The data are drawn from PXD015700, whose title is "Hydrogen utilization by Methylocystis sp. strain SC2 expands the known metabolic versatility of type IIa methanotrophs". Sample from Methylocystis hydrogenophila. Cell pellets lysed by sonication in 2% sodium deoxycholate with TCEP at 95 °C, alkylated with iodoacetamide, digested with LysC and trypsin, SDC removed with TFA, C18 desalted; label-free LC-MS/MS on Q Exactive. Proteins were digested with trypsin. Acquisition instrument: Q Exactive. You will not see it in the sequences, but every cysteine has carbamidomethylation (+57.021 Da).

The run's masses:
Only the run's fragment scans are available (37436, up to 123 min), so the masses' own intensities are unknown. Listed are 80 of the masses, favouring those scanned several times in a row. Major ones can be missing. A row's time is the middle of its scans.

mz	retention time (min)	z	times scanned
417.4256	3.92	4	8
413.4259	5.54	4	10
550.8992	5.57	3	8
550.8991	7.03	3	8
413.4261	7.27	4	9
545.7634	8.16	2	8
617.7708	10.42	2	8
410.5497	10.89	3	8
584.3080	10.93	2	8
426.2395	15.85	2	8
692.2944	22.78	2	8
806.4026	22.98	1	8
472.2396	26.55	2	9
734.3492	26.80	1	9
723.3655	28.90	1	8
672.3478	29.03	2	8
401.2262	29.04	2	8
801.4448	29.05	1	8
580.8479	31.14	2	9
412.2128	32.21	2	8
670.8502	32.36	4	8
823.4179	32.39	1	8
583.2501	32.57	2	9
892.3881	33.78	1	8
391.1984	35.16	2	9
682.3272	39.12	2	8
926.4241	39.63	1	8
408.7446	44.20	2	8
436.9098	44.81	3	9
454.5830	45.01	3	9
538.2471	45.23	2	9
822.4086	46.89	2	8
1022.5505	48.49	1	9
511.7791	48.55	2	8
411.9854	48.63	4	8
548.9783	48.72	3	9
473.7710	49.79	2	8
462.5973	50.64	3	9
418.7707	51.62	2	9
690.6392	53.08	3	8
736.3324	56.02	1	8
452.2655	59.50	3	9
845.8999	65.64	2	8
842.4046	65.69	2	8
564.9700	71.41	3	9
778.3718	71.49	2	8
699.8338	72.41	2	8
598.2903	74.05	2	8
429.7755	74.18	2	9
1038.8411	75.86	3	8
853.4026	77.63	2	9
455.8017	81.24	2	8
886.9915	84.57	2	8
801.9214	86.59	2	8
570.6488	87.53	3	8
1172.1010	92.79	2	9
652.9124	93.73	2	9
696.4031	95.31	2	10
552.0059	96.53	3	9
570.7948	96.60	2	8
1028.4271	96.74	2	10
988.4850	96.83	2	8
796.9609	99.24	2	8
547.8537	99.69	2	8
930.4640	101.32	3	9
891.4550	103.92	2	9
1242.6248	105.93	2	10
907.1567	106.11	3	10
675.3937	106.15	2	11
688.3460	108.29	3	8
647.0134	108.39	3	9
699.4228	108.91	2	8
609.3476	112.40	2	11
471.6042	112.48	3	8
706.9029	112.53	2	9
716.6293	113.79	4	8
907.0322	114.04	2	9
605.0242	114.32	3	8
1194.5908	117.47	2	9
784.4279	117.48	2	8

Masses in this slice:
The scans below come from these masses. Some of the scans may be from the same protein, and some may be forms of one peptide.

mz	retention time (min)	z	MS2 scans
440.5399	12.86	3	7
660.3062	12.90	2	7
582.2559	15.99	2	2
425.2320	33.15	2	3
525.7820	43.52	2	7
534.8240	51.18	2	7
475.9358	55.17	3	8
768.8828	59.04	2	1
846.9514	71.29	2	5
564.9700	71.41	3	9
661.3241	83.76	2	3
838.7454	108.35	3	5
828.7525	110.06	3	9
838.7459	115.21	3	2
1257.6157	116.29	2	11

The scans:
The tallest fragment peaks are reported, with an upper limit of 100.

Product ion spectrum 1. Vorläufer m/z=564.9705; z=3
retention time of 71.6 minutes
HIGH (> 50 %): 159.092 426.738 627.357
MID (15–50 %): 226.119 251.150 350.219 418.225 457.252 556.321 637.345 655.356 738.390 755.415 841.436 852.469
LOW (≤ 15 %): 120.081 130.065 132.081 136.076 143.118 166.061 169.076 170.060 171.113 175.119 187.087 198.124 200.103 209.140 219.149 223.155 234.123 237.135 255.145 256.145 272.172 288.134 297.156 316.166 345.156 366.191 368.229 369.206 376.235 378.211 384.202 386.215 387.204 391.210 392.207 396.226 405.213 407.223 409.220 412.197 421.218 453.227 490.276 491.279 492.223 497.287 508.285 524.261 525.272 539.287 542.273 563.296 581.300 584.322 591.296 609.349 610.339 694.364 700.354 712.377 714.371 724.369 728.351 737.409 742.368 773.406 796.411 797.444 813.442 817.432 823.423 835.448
Candidate: IHVFSAWPQAVANPR (0.99)
From: Methane monooxygenase/ammonia monooxygenase subunit B (F7D13_05015, A0ABX6EKH0, Methylocystis rosea)
Fragment annotation: 627.36 (y_6) | 159.09 (W immonium) | 426.74 (y_8^2) | 852.47 (y_8) | 226.12 (int(PQ)) | 556.32 (y_5) | 755.42 (y_7) | 655.36 (b_6) | 457.25 (y_4) | 841.44 (b_7) | 251.15 (b_2) | 637.35 (b_6-H2O) | 350.22 (b_3) | 418.23 (y_8-NH3^2) | 738.39 (y_7-NH3) | 297.16 (int(PQA)) | 255.15 (y_2-NH3) | 813.44 (a_7) | 272.17 (y_2) | 198.12 (int(PQ-CO)) | 386.22 (y_3) | 497.29 (b_4) | 237.14 (int(HV)) | 835.45 (y_8-NH3) | 584.32 (b_5) | 384.20 (int(HVF)) | 396.23 (int(PQAV)) | 823.42 (b_7-H2O) | 175.12 (y_1) | 412.20 (int(WPQ)) | 209.14 (int(HV-CO)) | 143.12 (int(AV-CO)) | 223.16 (a_2) | 421.22 (b_7^2) | 378.21 (y_7^2) | 120.08 (F immonium) | 492.22 (int(FSAW)) | 171.11 (int(AV)) | 581.30 (int(PQAVAN)) | 200.10 (int(QA)) | 345.16 (int(SAW)) | 405.21 (int(VFSA))

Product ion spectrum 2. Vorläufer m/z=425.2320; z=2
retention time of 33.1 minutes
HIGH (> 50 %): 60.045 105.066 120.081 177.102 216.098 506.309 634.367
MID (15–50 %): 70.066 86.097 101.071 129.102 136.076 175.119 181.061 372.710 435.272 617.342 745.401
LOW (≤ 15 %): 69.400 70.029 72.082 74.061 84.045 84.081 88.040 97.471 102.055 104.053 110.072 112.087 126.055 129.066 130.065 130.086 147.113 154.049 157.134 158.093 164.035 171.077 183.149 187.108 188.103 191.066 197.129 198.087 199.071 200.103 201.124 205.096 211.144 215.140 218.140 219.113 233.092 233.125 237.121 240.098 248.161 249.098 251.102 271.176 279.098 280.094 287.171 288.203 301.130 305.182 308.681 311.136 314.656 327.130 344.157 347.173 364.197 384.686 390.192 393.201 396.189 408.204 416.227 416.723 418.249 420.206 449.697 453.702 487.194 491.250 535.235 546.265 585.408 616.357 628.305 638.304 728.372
Candidate: SQQAFLR (0.99)
From: Methane monooxygenase/ammonia monooxygenase subunit B (F7D13_05015, A0ABX6EKH0, Methylocystis rosea)
Fragment annotation: 634.37 (y_5) | 60.05 (a_1) | 120.08 (F immonium) | 216.10 (b_2) | 506.31 (y_4) | 86.10 (L/I immonium) | 175.12 (y_1) | 101.07 (Q immonium) | 435.27 (y_3) | 617.34 (y_5-NH3) | 745.40 (y_6-NH3) | 288.20 (y_2) | 199.07 (b_2-NH3) | 84.05 (Q-NH3 immonium) | 188.10 (a_2) | 344.16 (b_3) | 198.09 (b_2-H2O) | 271.18 (y_2-NH3) | 347.17 (int(QAF)) | 327.13 (b_3-NH3) | 200.10 (int(QA)) | 418.25 (y_3-NH3) | 158.09 (y_1-NH3) | 416.23 (parent-H2O^2) | 416.72 (parent-NH3^2) | 219.11 (int(AF)) | 112.09 (R-NH3 immonium)

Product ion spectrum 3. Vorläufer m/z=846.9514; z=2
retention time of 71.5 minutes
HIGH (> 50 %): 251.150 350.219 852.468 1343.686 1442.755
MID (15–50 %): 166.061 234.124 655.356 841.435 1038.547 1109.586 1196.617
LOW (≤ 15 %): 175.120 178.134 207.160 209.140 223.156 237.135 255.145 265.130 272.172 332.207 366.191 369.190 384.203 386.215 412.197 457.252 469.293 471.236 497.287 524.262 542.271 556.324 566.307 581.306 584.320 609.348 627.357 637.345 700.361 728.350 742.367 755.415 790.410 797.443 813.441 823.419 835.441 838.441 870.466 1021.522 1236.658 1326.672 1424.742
The same neutral mass as scan 1, at another charge and at about the same time. Recurring here: that scan's y_1, y_2, y_3, y_4, y_5, y_6, y_7 and y_8.
Candidate: IHVFSAWPQAVANPR (0.99)
From: Methane monooxygenase/ammonia monooxygenase subunit B (F7D13_05015, A0ABX6EKH0, Methylocystis rosea)
Fragment annotation: 852.47 (y_8) | 251.15 (b_2) | 1343.69 (y_12) | 350.22 (b_3) | 1442.76 (y_13) | 1038.55 (y_9) | 1196.62 (y_11) | 1109.59 (y_10) | 655.36 (b_6) | 841.44 (b_7) | 637.35 (b_6-H2O) | 223.16 (a_2) | 790.41 (y_14^2) | 237.14 (int(HV)) | 497.29 (b_4) | 272.17 (y_2) | 813.44 (a_7) | 627.36 (y_6) | 457.25 (y_4) | 209.14 (int(HV-CO)) | 566.31 (b_5-H2O) | 412.20 (int(WPQ)) | 556.32 (y_5) | 584.32 (b_5) | 384.20 (int(HVF)) | 755.42 (y_7) | 469.29 (a_4) | 332.21 (b_3-H2O) | 386.22 (y_3) | 823.42 (b_7-H2O) | 255.15 (y_2-NH3) | 838.44 (parent-NH3^2) | 835.44 (y_8-NH3) | 1021.52 (y_9-NH3) | 581.31 (int(PQAVAN)) | 471.24 (int(HVFS)) | 175.12 (y_1) | 369.19 (y_3-NH3) | 1424.74 (y_13-H2O) | 1236.66 (b_11)

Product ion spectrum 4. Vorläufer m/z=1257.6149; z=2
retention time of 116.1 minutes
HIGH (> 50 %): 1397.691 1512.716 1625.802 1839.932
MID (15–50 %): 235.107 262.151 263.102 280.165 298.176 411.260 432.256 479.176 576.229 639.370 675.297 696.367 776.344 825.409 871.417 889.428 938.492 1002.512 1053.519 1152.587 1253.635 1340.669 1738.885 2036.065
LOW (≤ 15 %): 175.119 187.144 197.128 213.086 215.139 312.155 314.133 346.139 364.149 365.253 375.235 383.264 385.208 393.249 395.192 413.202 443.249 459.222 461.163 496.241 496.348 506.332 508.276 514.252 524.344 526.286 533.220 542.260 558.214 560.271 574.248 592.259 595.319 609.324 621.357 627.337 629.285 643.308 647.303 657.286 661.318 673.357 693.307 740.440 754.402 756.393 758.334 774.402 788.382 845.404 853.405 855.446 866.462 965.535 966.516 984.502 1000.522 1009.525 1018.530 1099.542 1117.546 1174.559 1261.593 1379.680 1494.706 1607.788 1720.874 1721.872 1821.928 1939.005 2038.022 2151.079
Candidate: DFTDPVTLLDGSTVDLETYGISR (0.99)
From: Methane monooxygenase/ammonia monooxygenase subunit B (F7D13_05015, A0ABX6EKH0, Methylocystis rosea)
Fragment annotation: 1512.72 (y_14) | 1625.80 (y_15) | 1397.69 (y_13) | 1839.93 (y_17) | 1053.52 (y_9) | 1738.89 (y_16) | 696.37 (y_6) | 938.49 (y_8) | 889.43 (b_8) | 1253.64 (y_11) | 432.26 (y_4) | 235.11 (a_2) | 675.30 (b_6) | 871.42 (b_8-H2O) | 776.34 (b_7) | 263.10 (b_2) | 639.37 (int(PVTLLD)) | 298.18 (int(PVT)) | 1152.59 (y_10) | 825.41 (y_7) | 1340.67 (y_12) | 262.15 (y_2) | 2036.07 (y_19) | 280.17 (int(PVT-H2O)) | 479.18 (b_4) | 1002.51 (b_9) | 576.23 (b_5) | 411.26 (int(PVTL)) | 595.32 (y_5) | 413.20 (int(TDPV)) | 197.13 (int(PV)) | 1018.53 (y_19^2) | 461.16 (b_4-H2O) | 312.16 (int(DPV)) | 758.33 (b_7-H2O) | 364.15 (b_3) | 524.34 (int(PVTLL)) | 657.29 (b_6-H2O) | 346.14 (b_3-H2O) | 1494.71 (y_14-H2O) | 984.50 (b_9-H2O) | 1607.79 (y_15-H2O) | 1009.53 (y_19-H2O^2) | 175.12 (y_1) | 1939.01 (y_18) | 1821.93 (y_17-H2O) | 215.14 (int(TL)) | 443.25 (int(TLLD)) | 375.24 (y_3) | 1117.55 (b_10) | 1379.68 (y_13-H2O) | 314.13 (int(TDP)) | 1721.87 (y_16-H2O M+1) | 558.21 (b_5-H2O) | 213.09 (int(DP)) | 1174.56 (b_11) | 647.30 (a_6) | 2151.08 (y_20) | 1720.87 (y_16-H2O) | 187.14 (int(TL-CO)) | 1261.59 (b_12)

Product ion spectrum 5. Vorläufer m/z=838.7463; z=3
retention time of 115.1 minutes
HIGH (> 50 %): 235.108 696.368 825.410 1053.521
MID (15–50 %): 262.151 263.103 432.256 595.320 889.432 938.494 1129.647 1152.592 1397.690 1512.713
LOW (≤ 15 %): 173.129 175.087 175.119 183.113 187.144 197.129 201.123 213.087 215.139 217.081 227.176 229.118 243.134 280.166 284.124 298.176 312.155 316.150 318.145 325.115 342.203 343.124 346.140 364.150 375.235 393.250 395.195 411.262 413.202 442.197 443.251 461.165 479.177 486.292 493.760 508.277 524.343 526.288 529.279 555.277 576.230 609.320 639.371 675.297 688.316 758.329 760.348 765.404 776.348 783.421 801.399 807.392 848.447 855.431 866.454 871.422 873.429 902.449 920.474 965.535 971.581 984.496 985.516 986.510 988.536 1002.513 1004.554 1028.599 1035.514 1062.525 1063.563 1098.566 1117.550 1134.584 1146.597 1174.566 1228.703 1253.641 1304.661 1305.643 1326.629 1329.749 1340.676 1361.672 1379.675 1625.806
Same neutral mass as scan 4, at another charge. Recurring here: that scan's y_8, y_9, y_10, y_11, y_12, y_13, y_14 and y_15.
Candidate: DFTDPVTLLDGSTVDLETYGISR (0.99)
From: Methane monooxygenase/ammonia monooxygenase subunit B (F7D13_05015, A0ABX6EKH0, Methylocystis rosea)
Fragment annotation: 1053.52 (y_9) | 235.11 (a_2) | 696.37 (y_6) | 825.41 (y_7) | 432.26 (y_4) | 263.10 (b_2) | 938.49 (y_8) | 595.32 (y_5) | 1152.59 (y_10) | 262.15 (y_2) | 889.43 (b_8) | 1397.69 (y_13) | 1512.71 (y_14) | 201.12 (int(VT)) | 639.37 (int(PVTLLD)) | 871.42 (b_8-H2O) | 776.35 (b_7) | 1253.64 (y_11) | 280.17 (int(PVT-H2O)) | 675.30 (b_6) | 479.18 (b_4) | 1002.51 (b_9) | 298.18 (int(PVT)) | 413.20 (int(TDPV)) | 364.15 (b_3) | 461.17 (b_4-H2O) | 175.12 (y_1) | 375.24 (y_3) | 346.14 (b_3-H2O) | 1035.51 (y_9-H2O) | 411.26 (int(PVTL)) | 197.13 (int(PV)) | 215.14 (int(TL)) | 807.39 (y_7-H2O) | 229.12 (int(LD)) | 758.33 (b_7-H2O) | 984.50 (b_9-H2O) | 173.13 (int(VT-CO)) | 1625.81 (y_15) | 312.16 (int(DPV)) | 576.23 (b_5) | 213.09 (int(DP)) | 1340.68 (y_12) | 1174.57 (b_11) | 1117.55 (b_10) | 524.34 (int(PVTLL)) | 443.25 (int(TLLD)) | 187.14 (int(TL-CO)) | 316.15 (int(TVD)) | 227.18 (int(LL)) | 183.11 (int(VT-H2O)) | 1379.68 (y_13-H2O) | 920.47 (y_17^2) | 1134.58 (y_10-H2O) | 342.20 (int(LLD)) | 243.13 (int(LE)) | 217.08 (int(TD))

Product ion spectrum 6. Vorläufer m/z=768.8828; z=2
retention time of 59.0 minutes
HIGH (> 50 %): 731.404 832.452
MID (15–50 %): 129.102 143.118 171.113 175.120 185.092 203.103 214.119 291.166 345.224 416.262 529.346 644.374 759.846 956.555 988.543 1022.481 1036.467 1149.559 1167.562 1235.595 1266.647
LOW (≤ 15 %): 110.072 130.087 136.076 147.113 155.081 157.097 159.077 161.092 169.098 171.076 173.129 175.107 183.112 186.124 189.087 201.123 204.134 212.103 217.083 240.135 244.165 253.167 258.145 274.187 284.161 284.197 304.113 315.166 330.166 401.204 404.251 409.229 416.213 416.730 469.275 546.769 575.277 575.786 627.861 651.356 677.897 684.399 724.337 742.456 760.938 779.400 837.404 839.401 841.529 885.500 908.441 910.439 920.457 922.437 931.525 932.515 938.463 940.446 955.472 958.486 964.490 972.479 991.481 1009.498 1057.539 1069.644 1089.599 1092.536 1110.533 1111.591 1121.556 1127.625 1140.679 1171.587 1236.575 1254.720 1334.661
Candidate: TTVNVNEEM(+15.99)VLSGK (0.99)
From: Methane monooxygenase/ammonia monooxygenase subunit B (F7D13_05015, A0ABX6EKH0, Methylocystis rosea)
Fragment annotation: 1022.48 (y_9) | 129.10 (y_1-H2O) | 291.17 (y_3) | 1235.60 (y_11) | 185.09 (b_2-H2O) | 203.10 (b_2) | 284.16 (b_3-H2O) | 130.09 (y_1-NH3) | 958.49 (y_9-CH4SO) | 404.25 (y_4) | 147.11 (y_1) | 1121.56 (y_10) | 186.12 (y_2-H2O) | 204.13 (y_2) | 908.44 (y_8) | 416.21 (b_4) | 779.40 (y_7) | 1334.66 (y_12) | 1171.59 (y_11-CH4SO) | 175.11 (a_2)

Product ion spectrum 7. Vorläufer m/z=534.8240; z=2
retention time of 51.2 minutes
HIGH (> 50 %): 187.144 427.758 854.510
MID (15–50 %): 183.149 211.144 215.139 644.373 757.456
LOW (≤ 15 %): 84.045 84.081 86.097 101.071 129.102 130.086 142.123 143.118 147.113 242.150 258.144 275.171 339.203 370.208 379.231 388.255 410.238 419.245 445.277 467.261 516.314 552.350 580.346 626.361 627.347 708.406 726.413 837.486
Candidate: TIPLQAGLQK (0.99)
From: Methane monooxygenase/ammonia monooxygenase subunit B (F7D13_05015, A0ABX6EKH0, Methylocystis rosea)
Fragment annotation: 187.14 (a_2) | 427.76 (y_8^2) | 854.51 (y_8) | 183.15 (int(IP-CO)) | 644.37 (y_6) | 211.14 (int(IP)) | 757.46 (y_7) | 215.14 (b_2) | 516.31 (y_5) | 339.20 (int(PLQ)) | 101.07 (Q immonium) | 627.35 (y_6-NH3) | 86.10 (L/I immonium) | 445.28 (y_4) | 147.11 (y_1) | 580.35 (int(PLQAGL)) | 129.10 (y_1-H2O) | 275.17 (y_2) | 467.26 (int(PLQAG)) | 419.25 (y_8-NH3^2) | 84.05 (Q-NH3 immonium) | 370.21 (int(LQAG)) | 410.24 (int(PLQA)) | 258.14 (y_2-NH3) | 379.23 (y_7^2) | 837.49 (y_8-NH3) | 130.09 (y_1-NH3) | 242.15 (int(LQ)) | 84.08 (K-NH3 immonium) | 388.26 (y_3)

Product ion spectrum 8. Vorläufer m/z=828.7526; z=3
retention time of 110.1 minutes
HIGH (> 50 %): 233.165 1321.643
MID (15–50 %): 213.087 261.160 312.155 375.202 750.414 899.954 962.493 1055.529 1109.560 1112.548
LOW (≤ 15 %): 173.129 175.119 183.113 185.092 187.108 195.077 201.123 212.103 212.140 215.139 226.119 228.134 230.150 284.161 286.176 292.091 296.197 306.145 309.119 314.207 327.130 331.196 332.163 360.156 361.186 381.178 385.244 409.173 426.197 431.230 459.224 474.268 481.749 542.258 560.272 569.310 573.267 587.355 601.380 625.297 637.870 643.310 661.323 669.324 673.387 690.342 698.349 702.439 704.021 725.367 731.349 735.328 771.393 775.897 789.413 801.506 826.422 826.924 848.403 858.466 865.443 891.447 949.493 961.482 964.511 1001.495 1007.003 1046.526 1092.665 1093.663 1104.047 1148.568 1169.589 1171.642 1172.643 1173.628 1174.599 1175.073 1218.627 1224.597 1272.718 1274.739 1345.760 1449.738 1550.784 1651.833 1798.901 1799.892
Candidate: FLNPDVFTTKPDFPDYLLADR (0.99)
From: Methane monooxygenase/ammonia monooxygenase subunit B (F7D13_05015, A0ABX6EKH0, Methylocystis rosea)
Fragment annotation: 1321.64 (y_11) | 233.17 (a_2) | 1055.53 (y_18^2) | 261.16 (b_2) | 962.49 (y_8) | 1109.56 (y_9) | 1112.55 (y_19^2) | 213.09 (int(PD)) | 750.41 (y_6) | 899.95 (y_15^2) | 312.16 (int(PDV)) | 375.20 (b_3) | 175.12 (y_1) | 1449.74 (y_12) | 949.49 (y_16^2) | 230.15 (int(TK)) | 474.27 (y_4) | 661.32 (y_11^2) | 426.20 (int(NPDV)) | 212.10 (int(NP)) | 1550.78 (y_13) | 826.92 (y_14^2 M+1) | 481.75 (y_8^2) | 826.42 (y_14^2) | 865.44 (y_7) | 1007.00 (y_17^2) | 459.22 (int(PDVF)) | 1651.83 (y_14) | 228.13 (int(LN)) | 361.19 (y_3) | 587.36 (y_5) | 327.13 (int(NPD)) | 725.37 (y_12^2) | 1224.60 (y_10) | 704.02 (y_18^3) | 1046.53 (y_18-H2O^2) | 1799.89 (y_15 M+1) | 360.16 (int(PDF)) | 1104.05 (y_19-NH3^2) | 212.14 (int(TK-H2O)) | 185.09 (int(PD-CO)) | 331.20 (int(TTK)) | 560.27 (int(PDVFT)) | 1798.90 (y_15) | 775.90 (y_13^2) | 891.45 (y_15-NH3^2) | 669.32 (b_6-NH3)

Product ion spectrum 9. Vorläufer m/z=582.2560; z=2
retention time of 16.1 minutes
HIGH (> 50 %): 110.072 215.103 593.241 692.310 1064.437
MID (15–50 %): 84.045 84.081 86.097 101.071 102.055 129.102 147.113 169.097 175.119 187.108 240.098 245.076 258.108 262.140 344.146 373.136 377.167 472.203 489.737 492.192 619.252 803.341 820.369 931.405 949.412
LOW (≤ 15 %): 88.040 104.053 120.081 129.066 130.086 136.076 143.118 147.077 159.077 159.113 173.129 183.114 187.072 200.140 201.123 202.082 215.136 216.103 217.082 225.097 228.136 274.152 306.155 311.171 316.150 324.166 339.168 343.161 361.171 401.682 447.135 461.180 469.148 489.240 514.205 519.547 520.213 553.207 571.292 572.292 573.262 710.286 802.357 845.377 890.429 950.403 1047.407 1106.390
Candidate: VDEQVTDDDK (0.99)
From: Methane monooxygenase/ammonia monooxygenase subunit B (F7D13_05015, A0ABX6EKH0, Methylocystis rosea)
Fragment annotation: 593.24 (y_5) | 692.31 (y_6) | 215.10 (b_2) | 1064.44 (y_9) | 187.11 (a_2) | 949.41 (y_8) | 129.10 (y_1-H2O) | 84.08 (K-NH3 immonium) | 262.14 (y_2) | 147.11 (y_1) | 803.34 (y_7-NH3) | 492.19 (y_4) | 245.08 (int(DE)) | 820.37 (y_7) | 240.10 (int(EQ-H2O)) | 84.05 (E-H2O immonium) | 377.17 (y_3) | 472.20 (b_4) | 258.11 (int(EQ)) | 102.06 (E immonium) | 931.41 (y_8-H2O) | 344.15 (b_3) | 373.14 (int(DEQ)) | 101.07 (Q immonium) | 802.36 (y_7-H2O) | 130.09 (y_1-NH3) | 217.08 (int(TD)) | 1047.41 (y_9-NH3) | 316.15 (a_3) | 216.10 (b_2 M+1) | 401.68 (y_7-H2O^2) | 447.14 (int(TDDD)) | 200.14 (int(QV-CO)) | 183.11 (int(VT-H2O)) | 228.14 (int(QV)) | 173.13 (int(VT-CO)) | 201.12 (int(VT)) | 88.04 (D immonium)

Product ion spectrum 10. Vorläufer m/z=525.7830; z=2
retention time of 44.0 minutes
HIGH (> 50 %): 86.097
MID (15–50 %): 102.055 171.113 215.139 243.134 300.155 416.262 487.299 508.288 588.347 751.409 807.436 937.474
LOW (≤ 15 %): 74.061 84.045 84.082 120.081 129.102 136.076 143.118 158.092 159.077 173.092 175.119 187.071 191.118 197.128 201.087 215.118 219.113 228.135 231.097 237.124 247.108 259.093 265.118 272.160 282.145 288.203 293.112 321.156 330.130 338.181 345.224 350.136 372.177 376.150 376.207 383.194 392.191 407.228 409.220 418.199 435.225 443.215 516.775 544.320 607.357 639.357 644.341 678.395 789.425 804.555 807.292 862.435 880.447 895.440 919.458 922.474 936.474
Candidate: LGEYTAAGLR (0.99)
From: Methane monooxygenase/ammonia monooxygenase subunit B (F7D13_05015, A0ABX6EKH0, Methylocystis rosea)
Fragment annotation: 86.10 (L/I immonium) | 588.35 (y_6) | 937.47 (y_9) | 751.41 (y_7) | 171.11 (b_2) | 487.30 (y_5) | 300.16 (b_3) | 102.06 (E immonium) | 416.26 (y_4) | 880.45 (y_8) | 175.12 (y_1) | 345.22 (y_3) | 136.08 (Y immonium) | 143.12 (a_2) | 187.07 (int(GE)) | 265.12 (int(YT)) | 247.11 (int(YT-H2O)) | 272.16 (a_3) | 919.46 (y_9-H2O) | 84.05 (E-H2O immonium) | 350.14 (int(GEY)) | 159.08 (int(GE-CO)) | 862.44 (y_8-H2O) | 288.20 (y_2) | 282.15 (b_3-H2O) | 173.09 (int(TA)) | 74.06 (T immonium) | 376.21 (y_7^2) | 516.78 (parent-H2O^2) | 237.12 (int(YT-CO)) | 158.09 (y_1-NH3) | 293.11 (int(EY))

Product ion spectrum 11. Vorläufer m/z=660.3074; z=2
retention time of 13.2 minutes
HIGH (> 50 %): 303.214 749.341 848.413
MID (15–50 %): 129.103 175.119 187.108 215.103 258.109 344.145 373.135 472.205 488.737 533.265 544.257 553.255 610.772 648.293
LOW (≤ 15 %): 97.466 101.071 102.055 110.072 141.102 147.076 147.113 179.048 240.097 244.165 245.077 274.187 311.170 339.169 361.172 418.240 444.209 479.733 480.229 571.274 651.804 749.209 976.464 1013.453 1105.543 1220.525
Against scan 9, the neutral mass is about 156.10 Da heavier. Recurring here: that scan's b_2, b_3 and b_4. Shifted by that mass: that scan's y_1 to 303.21 (y_2 here), y_2 to 418.24 (y_3 here), y_3 to 533.27 (y_4 here), y_4 to 648.29 (y_5 here), y_5 to 749.34 (y_6 here).
Candidate: VDEQVTDDDKR (0.99)
From: Methane monooxygenase/ammonia monooxygenase subunit B (F7D13_05015, A0ABX6EKH0, Methylocystis rosea)
Fragment annotation: 749.34 (y_6) | 303.21 (y_2) | 848.41 (y_7) | 215.10 (b_2) | 472.21 (b_4) | 175.12 (y_1) | 373.14 (int(DEQ)) | 258.11 (int(EQ)) | 544.26 (y_9-H2O^2) | 553.26 (y_9^2) | 648.29 (y_5) | 610.77 (y_10^2) | 488.74 (y_8^2) | 187.11 (a_2) | 344.15 (b_3) | 533.27 (y_4) | 245.08 (int(DE)) | 240.10 (int(EQ-H2O)) | 976.46 (y_8) | 480.23 (y_8-NH3^2) | 1220.53 (y_10) | 479.73 (y_8-H2O^2) | 102.06 (E immonium) | 571.27 (b_5) | 418.24 (y_3) | 651.80 (parent-NH3^2) | 101.07 (Q immonium) | 444.21 (a_4)

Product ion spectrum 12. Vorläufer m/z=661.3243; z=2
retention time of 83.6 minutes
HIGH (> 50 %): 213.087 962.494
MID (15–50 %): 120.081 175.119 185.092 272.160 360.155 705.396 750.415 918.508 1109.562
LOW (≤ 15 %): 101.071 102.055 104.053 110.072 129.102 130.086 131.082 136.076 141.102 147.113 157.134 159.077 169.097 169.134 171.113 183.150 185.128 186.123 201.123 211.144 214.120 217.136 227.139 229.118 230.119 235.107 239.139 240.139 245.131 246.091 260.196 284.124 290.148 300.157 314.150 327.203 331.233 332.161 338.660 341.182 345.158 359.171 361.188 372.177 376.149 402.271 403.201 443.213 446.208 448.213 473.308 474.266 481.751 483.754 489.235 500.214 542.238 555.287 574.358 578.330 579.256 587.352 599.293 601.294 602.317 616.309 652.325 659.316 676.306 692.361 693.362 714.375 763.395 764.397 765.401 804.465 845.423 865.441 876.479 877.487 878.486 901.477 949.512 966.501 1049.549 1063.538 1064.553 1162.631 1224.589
Relative to scan 8, this peptide measures about 1162.60 Da lighter. Shared peaks include scan 8's y_4, y_5, y_6, y_7, y_8, y_8^2, y_9 and y_10.
Candidate: PDFPDYLLADR (0.99)
From: Methane monooxygenase/ammonia monooxygenase subunit B (F7D13_05015, A0ABX6EKH0, Methylocystis rosea)
Fragment annotation: 213.09 (b_2) | 962.49 (y_8) | 175.12 (y_1) | 360.16 (b_3) | 750.42 (y_6) | 185.09 (a_2) | 120.08 (F immonium) | 1109.56 (y_9) | 865.44 (y_7) | 1224.59 (y_10) | 481.75 (y_8^2) | 474.27 (y_4) | 587.35 (y_5) | 555.29 (y_9^2) | 136.08 (Y immonium) | 376.15 (int(PDY)) | 245.13 (int(FP)) | 332.16 (a_3) | 489.24 (int(PDYL)) | 157.13 (int(LA-CO)) | 185.13 (int(LA)) | 300.16 (int(LAD)) | 290.15 (y_2) | 602.32 (int(PDYLL)) | 652.33 (parent-H2O^2)

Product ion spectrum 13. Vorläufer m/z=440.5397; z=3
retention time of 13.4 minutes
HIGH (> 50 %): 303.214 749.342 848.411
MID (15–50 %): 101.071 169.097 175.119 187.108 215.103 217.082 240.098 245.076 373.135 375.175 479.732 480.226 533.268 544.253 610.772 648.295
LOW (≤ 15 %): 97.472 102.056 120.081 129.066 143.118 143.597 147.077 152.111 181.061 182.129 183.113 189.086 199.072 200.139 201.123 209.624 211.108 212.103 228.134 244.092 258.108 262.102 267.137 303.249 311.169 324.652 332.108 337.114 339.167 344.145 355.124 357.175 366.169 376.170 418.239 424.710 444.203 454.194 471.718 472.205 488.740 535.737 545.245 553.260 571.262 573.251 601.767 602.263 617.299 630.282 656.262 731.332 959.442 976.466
Same neutral mass as scan 11, at another charge and at about the same time. The peaks in common include that scan's y_4, y_5, y_6, y_7, y_8, y_8^2, y_9^2 and y_10^2.
Candidate: VDEQVTDDDKR (0.99)
From: Methane monooxygenase/ammonia monooxygenase subunit B (F7D13_05015, A0ABX6EKH0, Methylocystis rosea)
Fragment annotation: 749.34 (y_6) | 303.21 (y_2) | 848.41 (y_7) | 373.14 (int(DEQ)) | 648.30 (y_5) | 215.10 (b_2) | 245.08 (int(DE)) | 187.11 (a_2) | 480.23 (y_8-NH3^2) | 375.18 (y_6^2) | 217.08 (int(TD)) | 101.07 (Q immonium) | 610.77 (y_10^2) | 240.10 (int(EQ-H2O)) | 544.25 (y_9-H2O^2) | 533.27 (y_4) | 175.12 (y_1) | 479.73 (y_8-H2O^2) | 258.11 (int(EQ)) | 424.71 (y_7^2) | 472.21 (b_4) | 488.74 (y_8^2) | 418.24 (y_3) | 553.26 (y_9^2) | 102.06 (E immonium) | 976.47 (y_8) | 209.62 (y_3^2) | 959.44 (y_8-NH3) | 355.12 (int(DEQ-H2O)) | 731.33 (y_6-H2O) | 602.26 (y_10-NH3^2) | 200.14 (int(QV-CO)) | 183.11 (int(VT-H2O)) | 324.65 (y_5^2) | 366.17 (y_6-H2O^2) | 199.07 (int(TD-H2O)) | 601.77 (y_10-H2O^2) | 339.17 (int(EQV-H2O)) | 267.14 (y_4^2) | 344.15 (b_3) | 201.12 (int(VT)) | 228.13 (int(QV)) | 630.28 (y_5-H2O) | 332.11 (int(TDD)) | 454.19 (b_4-H2O) | 573.25 (b_10^2) | 143.60 (y_2-NH3^2) | 357.18 (int(EQV)) | 152.11 (y_2^2) | 189.09 (int(TD-CO))

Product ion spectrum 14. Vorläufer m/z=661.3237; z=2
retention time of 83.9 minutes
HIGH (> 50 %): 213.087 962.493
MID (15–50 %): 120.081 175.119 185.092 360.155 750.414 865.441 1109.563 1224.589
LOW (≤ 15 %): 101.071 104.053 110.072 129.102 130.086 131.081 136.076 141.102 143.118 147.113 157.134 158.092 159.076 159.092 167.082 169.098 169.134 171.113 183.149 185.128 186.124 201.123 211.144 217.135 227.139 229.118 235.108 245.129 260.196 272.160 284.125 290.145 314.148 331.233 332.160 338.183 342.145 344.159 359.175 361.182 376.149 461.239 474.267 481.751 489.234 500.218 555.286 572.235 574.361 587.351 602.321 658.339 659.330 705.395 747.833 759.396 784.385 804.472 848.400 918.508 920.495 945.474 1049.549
Same precursor as scan 12 and at about the same time. Shared peaks include that scan's y_5, y_6, y_7, y_8, y_8^2, y_9, y_9^2 and y_10.
Candidate: PDFPDYLLADR (0.99)
From: Methane monooxygenase/ammonia monooxygenase subunit B (F7D13_05015, A0ABX6EKH0, Methylocystis rosea)
Fragment annotation: 213.09 (b_2) | 962.49 (y_8) | 750.41 (y_6) | 185.09 (a_2) | 360.16 (b_3) | 1109.56 (y_9) | 175.12 (y_1) | 1224.59 (y_10) | 120.08 (F immonium) | 865.44 (y_7) | 481.75 (y_8^2) | 474.27 (y_4) | 555.29 (y_9^2) | 587.35 (y_5) | 361.18 (y_3) | 376.15 (int(PDY)) | 217.14 (int(FP-CO)) | 332.16 (a_3) | 136.08 (Y immonium) | 489.23 (int(PDYL)) | 245.13 (int(FP)) | 602.32 (int(PDYLL)) | 185.13 (int(LA)) | 290.15 (y_2) | 572.24 (b_5) | 945.47 (y_8-NH3) | 157.13 (int(LA-CO)) | 344.16 (y_3-NH3) | 342.15 (b_3-H2O) | 158.09 (y_1-NH3)

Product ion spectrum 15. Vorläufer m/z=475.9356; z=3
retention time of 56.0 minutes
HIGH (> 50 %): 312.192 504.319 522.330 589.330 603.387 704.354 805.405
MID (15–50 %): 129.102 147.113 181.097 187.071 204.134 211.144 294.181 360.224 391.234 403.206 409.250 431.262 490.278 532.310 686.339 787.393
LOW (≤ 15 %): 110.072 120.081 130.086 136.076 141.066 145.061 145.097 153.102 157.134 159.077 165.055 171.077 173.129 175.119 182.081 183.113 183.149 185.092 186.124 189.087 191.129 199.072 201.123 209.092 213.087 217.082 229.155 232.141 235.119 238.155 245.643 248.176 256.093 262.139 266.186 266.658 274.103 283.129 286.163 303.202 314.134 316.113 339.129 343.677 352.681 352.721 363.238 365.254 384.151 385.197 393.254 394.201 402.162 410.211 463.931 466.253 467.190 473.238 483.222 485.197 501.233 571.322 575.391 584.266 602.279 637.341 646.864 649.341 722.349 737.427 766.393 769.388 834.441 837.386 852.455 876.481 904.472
Candidate: PLTPLVTDGTAGVGK (0.99)
From: Methane monooxygenase/ammonia monooxygenase subunit B (F7D13_05015, A0ABX6EKH0, Methylocystis rosea)
Fragment annotation: 603.39 (b_6-H2O) | 522.33 (b_5) | 504.32 (b_5-H2O) | 704.35 (y_8) | 805.41 (y_9) | 312.19 (b_3) | 589.33 (y_7) | 360.22 (y_4) | 204.13 (y_2) | 294.18 (b_3-H2O) | 431.26 (y_5) | 129.10 (y_1-H2O) | 787.39 (y_9-H2O) | 532.31 (y_6) | 211.14 (b_2) | 391.23 (b_4-H2O) | 147.11 (y_1) | 403.21 (y_9^2) | 183.15 (a_2) | 159.08 (int(GT)) | 201.12 (int(VT)) | 303.20 (y_3) | 217.08 (int(TD)) | 394.20 (y_9-H2O^2) | 186.12 (y_2-H2O) | 173.13 (int(VT-CO)) | 343.68 (y_8-H2O^2) | 571.32 (y_7-H2O) | 141.07 (int(GT-H2O)) | 130.09 (y_1-NH3) | 199.07 (int(TD-H2O)) | 286.16 (y_7-H2O^2) | 189.09 (int(TD-CO)) | 266.66 (y_6^2) | 183.11 (int(VT-H2O)) | 352.68 (y_8^2) | 256.09 (int(TDG-H2O)) | 904.47 (y_10) | 876.48 (b_9-H2O) | 274.10 (int(TDG))

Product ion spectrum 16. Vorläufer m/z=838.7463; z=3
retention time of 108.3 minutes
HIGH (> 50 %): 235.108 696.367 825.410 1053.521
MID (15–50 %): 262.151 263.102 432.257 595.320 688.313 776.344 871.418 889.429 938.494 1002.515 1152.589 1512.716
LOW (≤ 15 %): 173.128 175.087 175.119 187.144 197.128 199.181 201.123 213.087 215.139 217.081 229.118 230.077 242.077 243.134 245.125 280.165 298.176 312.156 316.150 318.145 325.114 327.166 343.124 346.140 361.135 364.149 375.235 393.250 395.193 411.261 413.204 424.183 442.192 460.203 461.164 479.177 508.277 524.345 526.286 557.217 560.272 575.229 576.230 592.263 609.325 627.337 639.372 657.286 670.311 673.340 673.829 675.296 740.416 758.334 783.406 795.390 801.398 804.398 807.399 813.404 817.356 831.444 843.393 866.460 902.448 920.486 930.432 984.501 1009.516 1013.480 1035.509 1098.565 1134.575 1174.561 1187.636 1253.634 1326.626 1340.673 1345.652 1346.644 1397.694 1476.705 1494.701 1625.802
The same precursor as scan 5, but 7 min earlier. Shared peaks include scan 5's y_8, y_9, y_10, y_11, y_12, y_13, y_14 and y_15.
Candidate: DFTDPVTLLDGSTVDLETYGISR (0.99)
From: Methane monooxygenase/ammonia monooxygenase subunit B (F7D13_05015, A0ABX6EKH0, Methylocystis rosea)
Fragment annotation: 1053.52 (y_9) | 825.41 (y_7) | 696.37 (y_6) | 235.11 (a_2) | 432.26 (y_4) | 595.32 (y_5) | 938.49 (y_8) | 263.10 (b_2) | 1512.72 (y_14) | 1152.59 (y_10) | 889.43 (b_8) | 262.15 (y_2) | 1002.52 (b_9) | 871.42 (b_8-H2O) | 776.34 (b_7) | 201.12 (int(VT)) | 675.30 (b_6) | 479.18 (b_4) | 298.18 (int(PVT)) | 280.17 (int(PVT-H2O)) | 411.26 (int(PVTL)) | 576.23 (b_5) | 807.40 (y_7-H2O) | 1253.63 (y_11) | 215.14 (int(TL)) | 813.40 (y_15^2) | 364.15 (b_3) | 175.12 (y_1) | 984.50 (b_9-H2O) | 197.13 (int(PV)) | 461.16 (b_4-H2O) | 639.37 (int(PVTLLD)) | 524.35 (int(PVTLL)) | 1035.51 (y_9-H2O) | 1340.67 (y_12) | 375.24 (y_3) | 413.20 (y_7^2) | 1625.80 (y_15) | 1397.69 (y_13) | 346.14 (b_3-H2O) | 229.12 (int(LD)) | 758.33 (b_7-H2O) | 187.14 (int(TL-CO)) | 1494.70 (y_14-H2O) | 173.13 (int(VT-CO)) | 312.16 (int(DPV)) | 245.13 (y_2-NH3) | 657.29 (b_6-H2O) | 243.13 (int(LE)) | 804.40 (y_15-H2O^2) | 316.15 (int(TVD)) | 213.09 (int(DP)) | 1174.56 (b_11) | 361.14 (int(DGST)) | 217.08 (int(TD)) | 1134.58 (y_10-H2O)

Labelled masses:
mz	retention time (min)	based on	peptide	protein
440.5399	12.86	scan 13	VDEQVTDDDKR	Methane monooxygenase/ammonia monooxygenase subunit B (A0ABX6EKH0)
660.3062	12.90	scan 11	VDEQVTDDDKR	Methane monooxygenase/ammonia monooxygenase subunit B (A0ABX6EKH0)
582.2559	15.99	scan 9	VDEQVTDDDK	Methane monooxygenase/ammonia monooxygenase subunit B (A0ABX6EKH0)
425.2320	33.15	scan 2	SQQAFLR	Methane monooxygenase/ammonia monooxygenase subunit B (A0ABX6EKH0)
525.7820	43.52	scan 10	LGEYTAAGLR	Methane monooxygenase/ammonia monooxygenase subunit B (A0ABX6EKH0)
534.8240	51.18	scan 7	TIPLQAGLQK	Methane monooxygenase/ammonia monooxygenase subunit B (A0ABX6EKH0)
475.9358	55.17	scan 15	PLTPLVTDGTAGVGK	Methane monooxygenase/ammonia monooxygenase subunit B (A0ABX6EKH0)
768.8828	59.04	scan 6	TTVNVNEEM(+15.99)VLSGK	Methane monooxygenase/ammonia monooxygenase subunit B (A0ABX6EKH0)
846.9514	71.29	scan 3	IHVFSAWPQAVANPR	Methane monooxygenase/ammonia monooxygenase subunit B (A0ABX6EKH0)
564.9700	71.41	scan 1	IHVFSAWPQAVANPR	Methane monooxygenase/ammonia monooxygenase subunit B (A0ABX6EKH0)
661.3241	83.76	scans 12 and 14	PDFPDYLLADR	Methane monooxygenase/ammonia monooxygenase subunit B (A0ABX6EKH0)
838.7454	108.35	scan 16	DFTDPVTLLDGSTVDLETYGISR	Methane monooxygenase/ammonia monooxygenase subunit B (A0ABX6EKH0)
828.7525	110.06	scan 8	FLNPDVFTTKPDFPDYLLADR	Methane monooxygenase/ammonia monooxygenase subunit B (A0ABX6EKH0)
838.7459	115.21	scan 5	DFTDPVTLLDGSTVDLETYGISR	Methane monooxygenase/ammonia monooxygenase subunit B (A0ABX6EKH0)
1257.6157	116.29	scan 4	DFTDPVTLLDGSTVDLETYGISR	Methane monooxygenase/ammonia monooxygenase subunit B (A0ABX6EKH0)

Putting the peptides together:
- Scans 1, 2, 3, 4, 5, 6, 7, 8, 9, 10, 11, 12, 13, 14, 15 and 16: 11 peptides of Methane monooxygenase/ammonia monooxygenase subunit B (F7D13_05015, A0ABX6EKH0, Methylocystis rosea). These scans cover residues 33-39, 53-81, 161-183, 220-230, 257-281 and 316-346 of its 420 residues.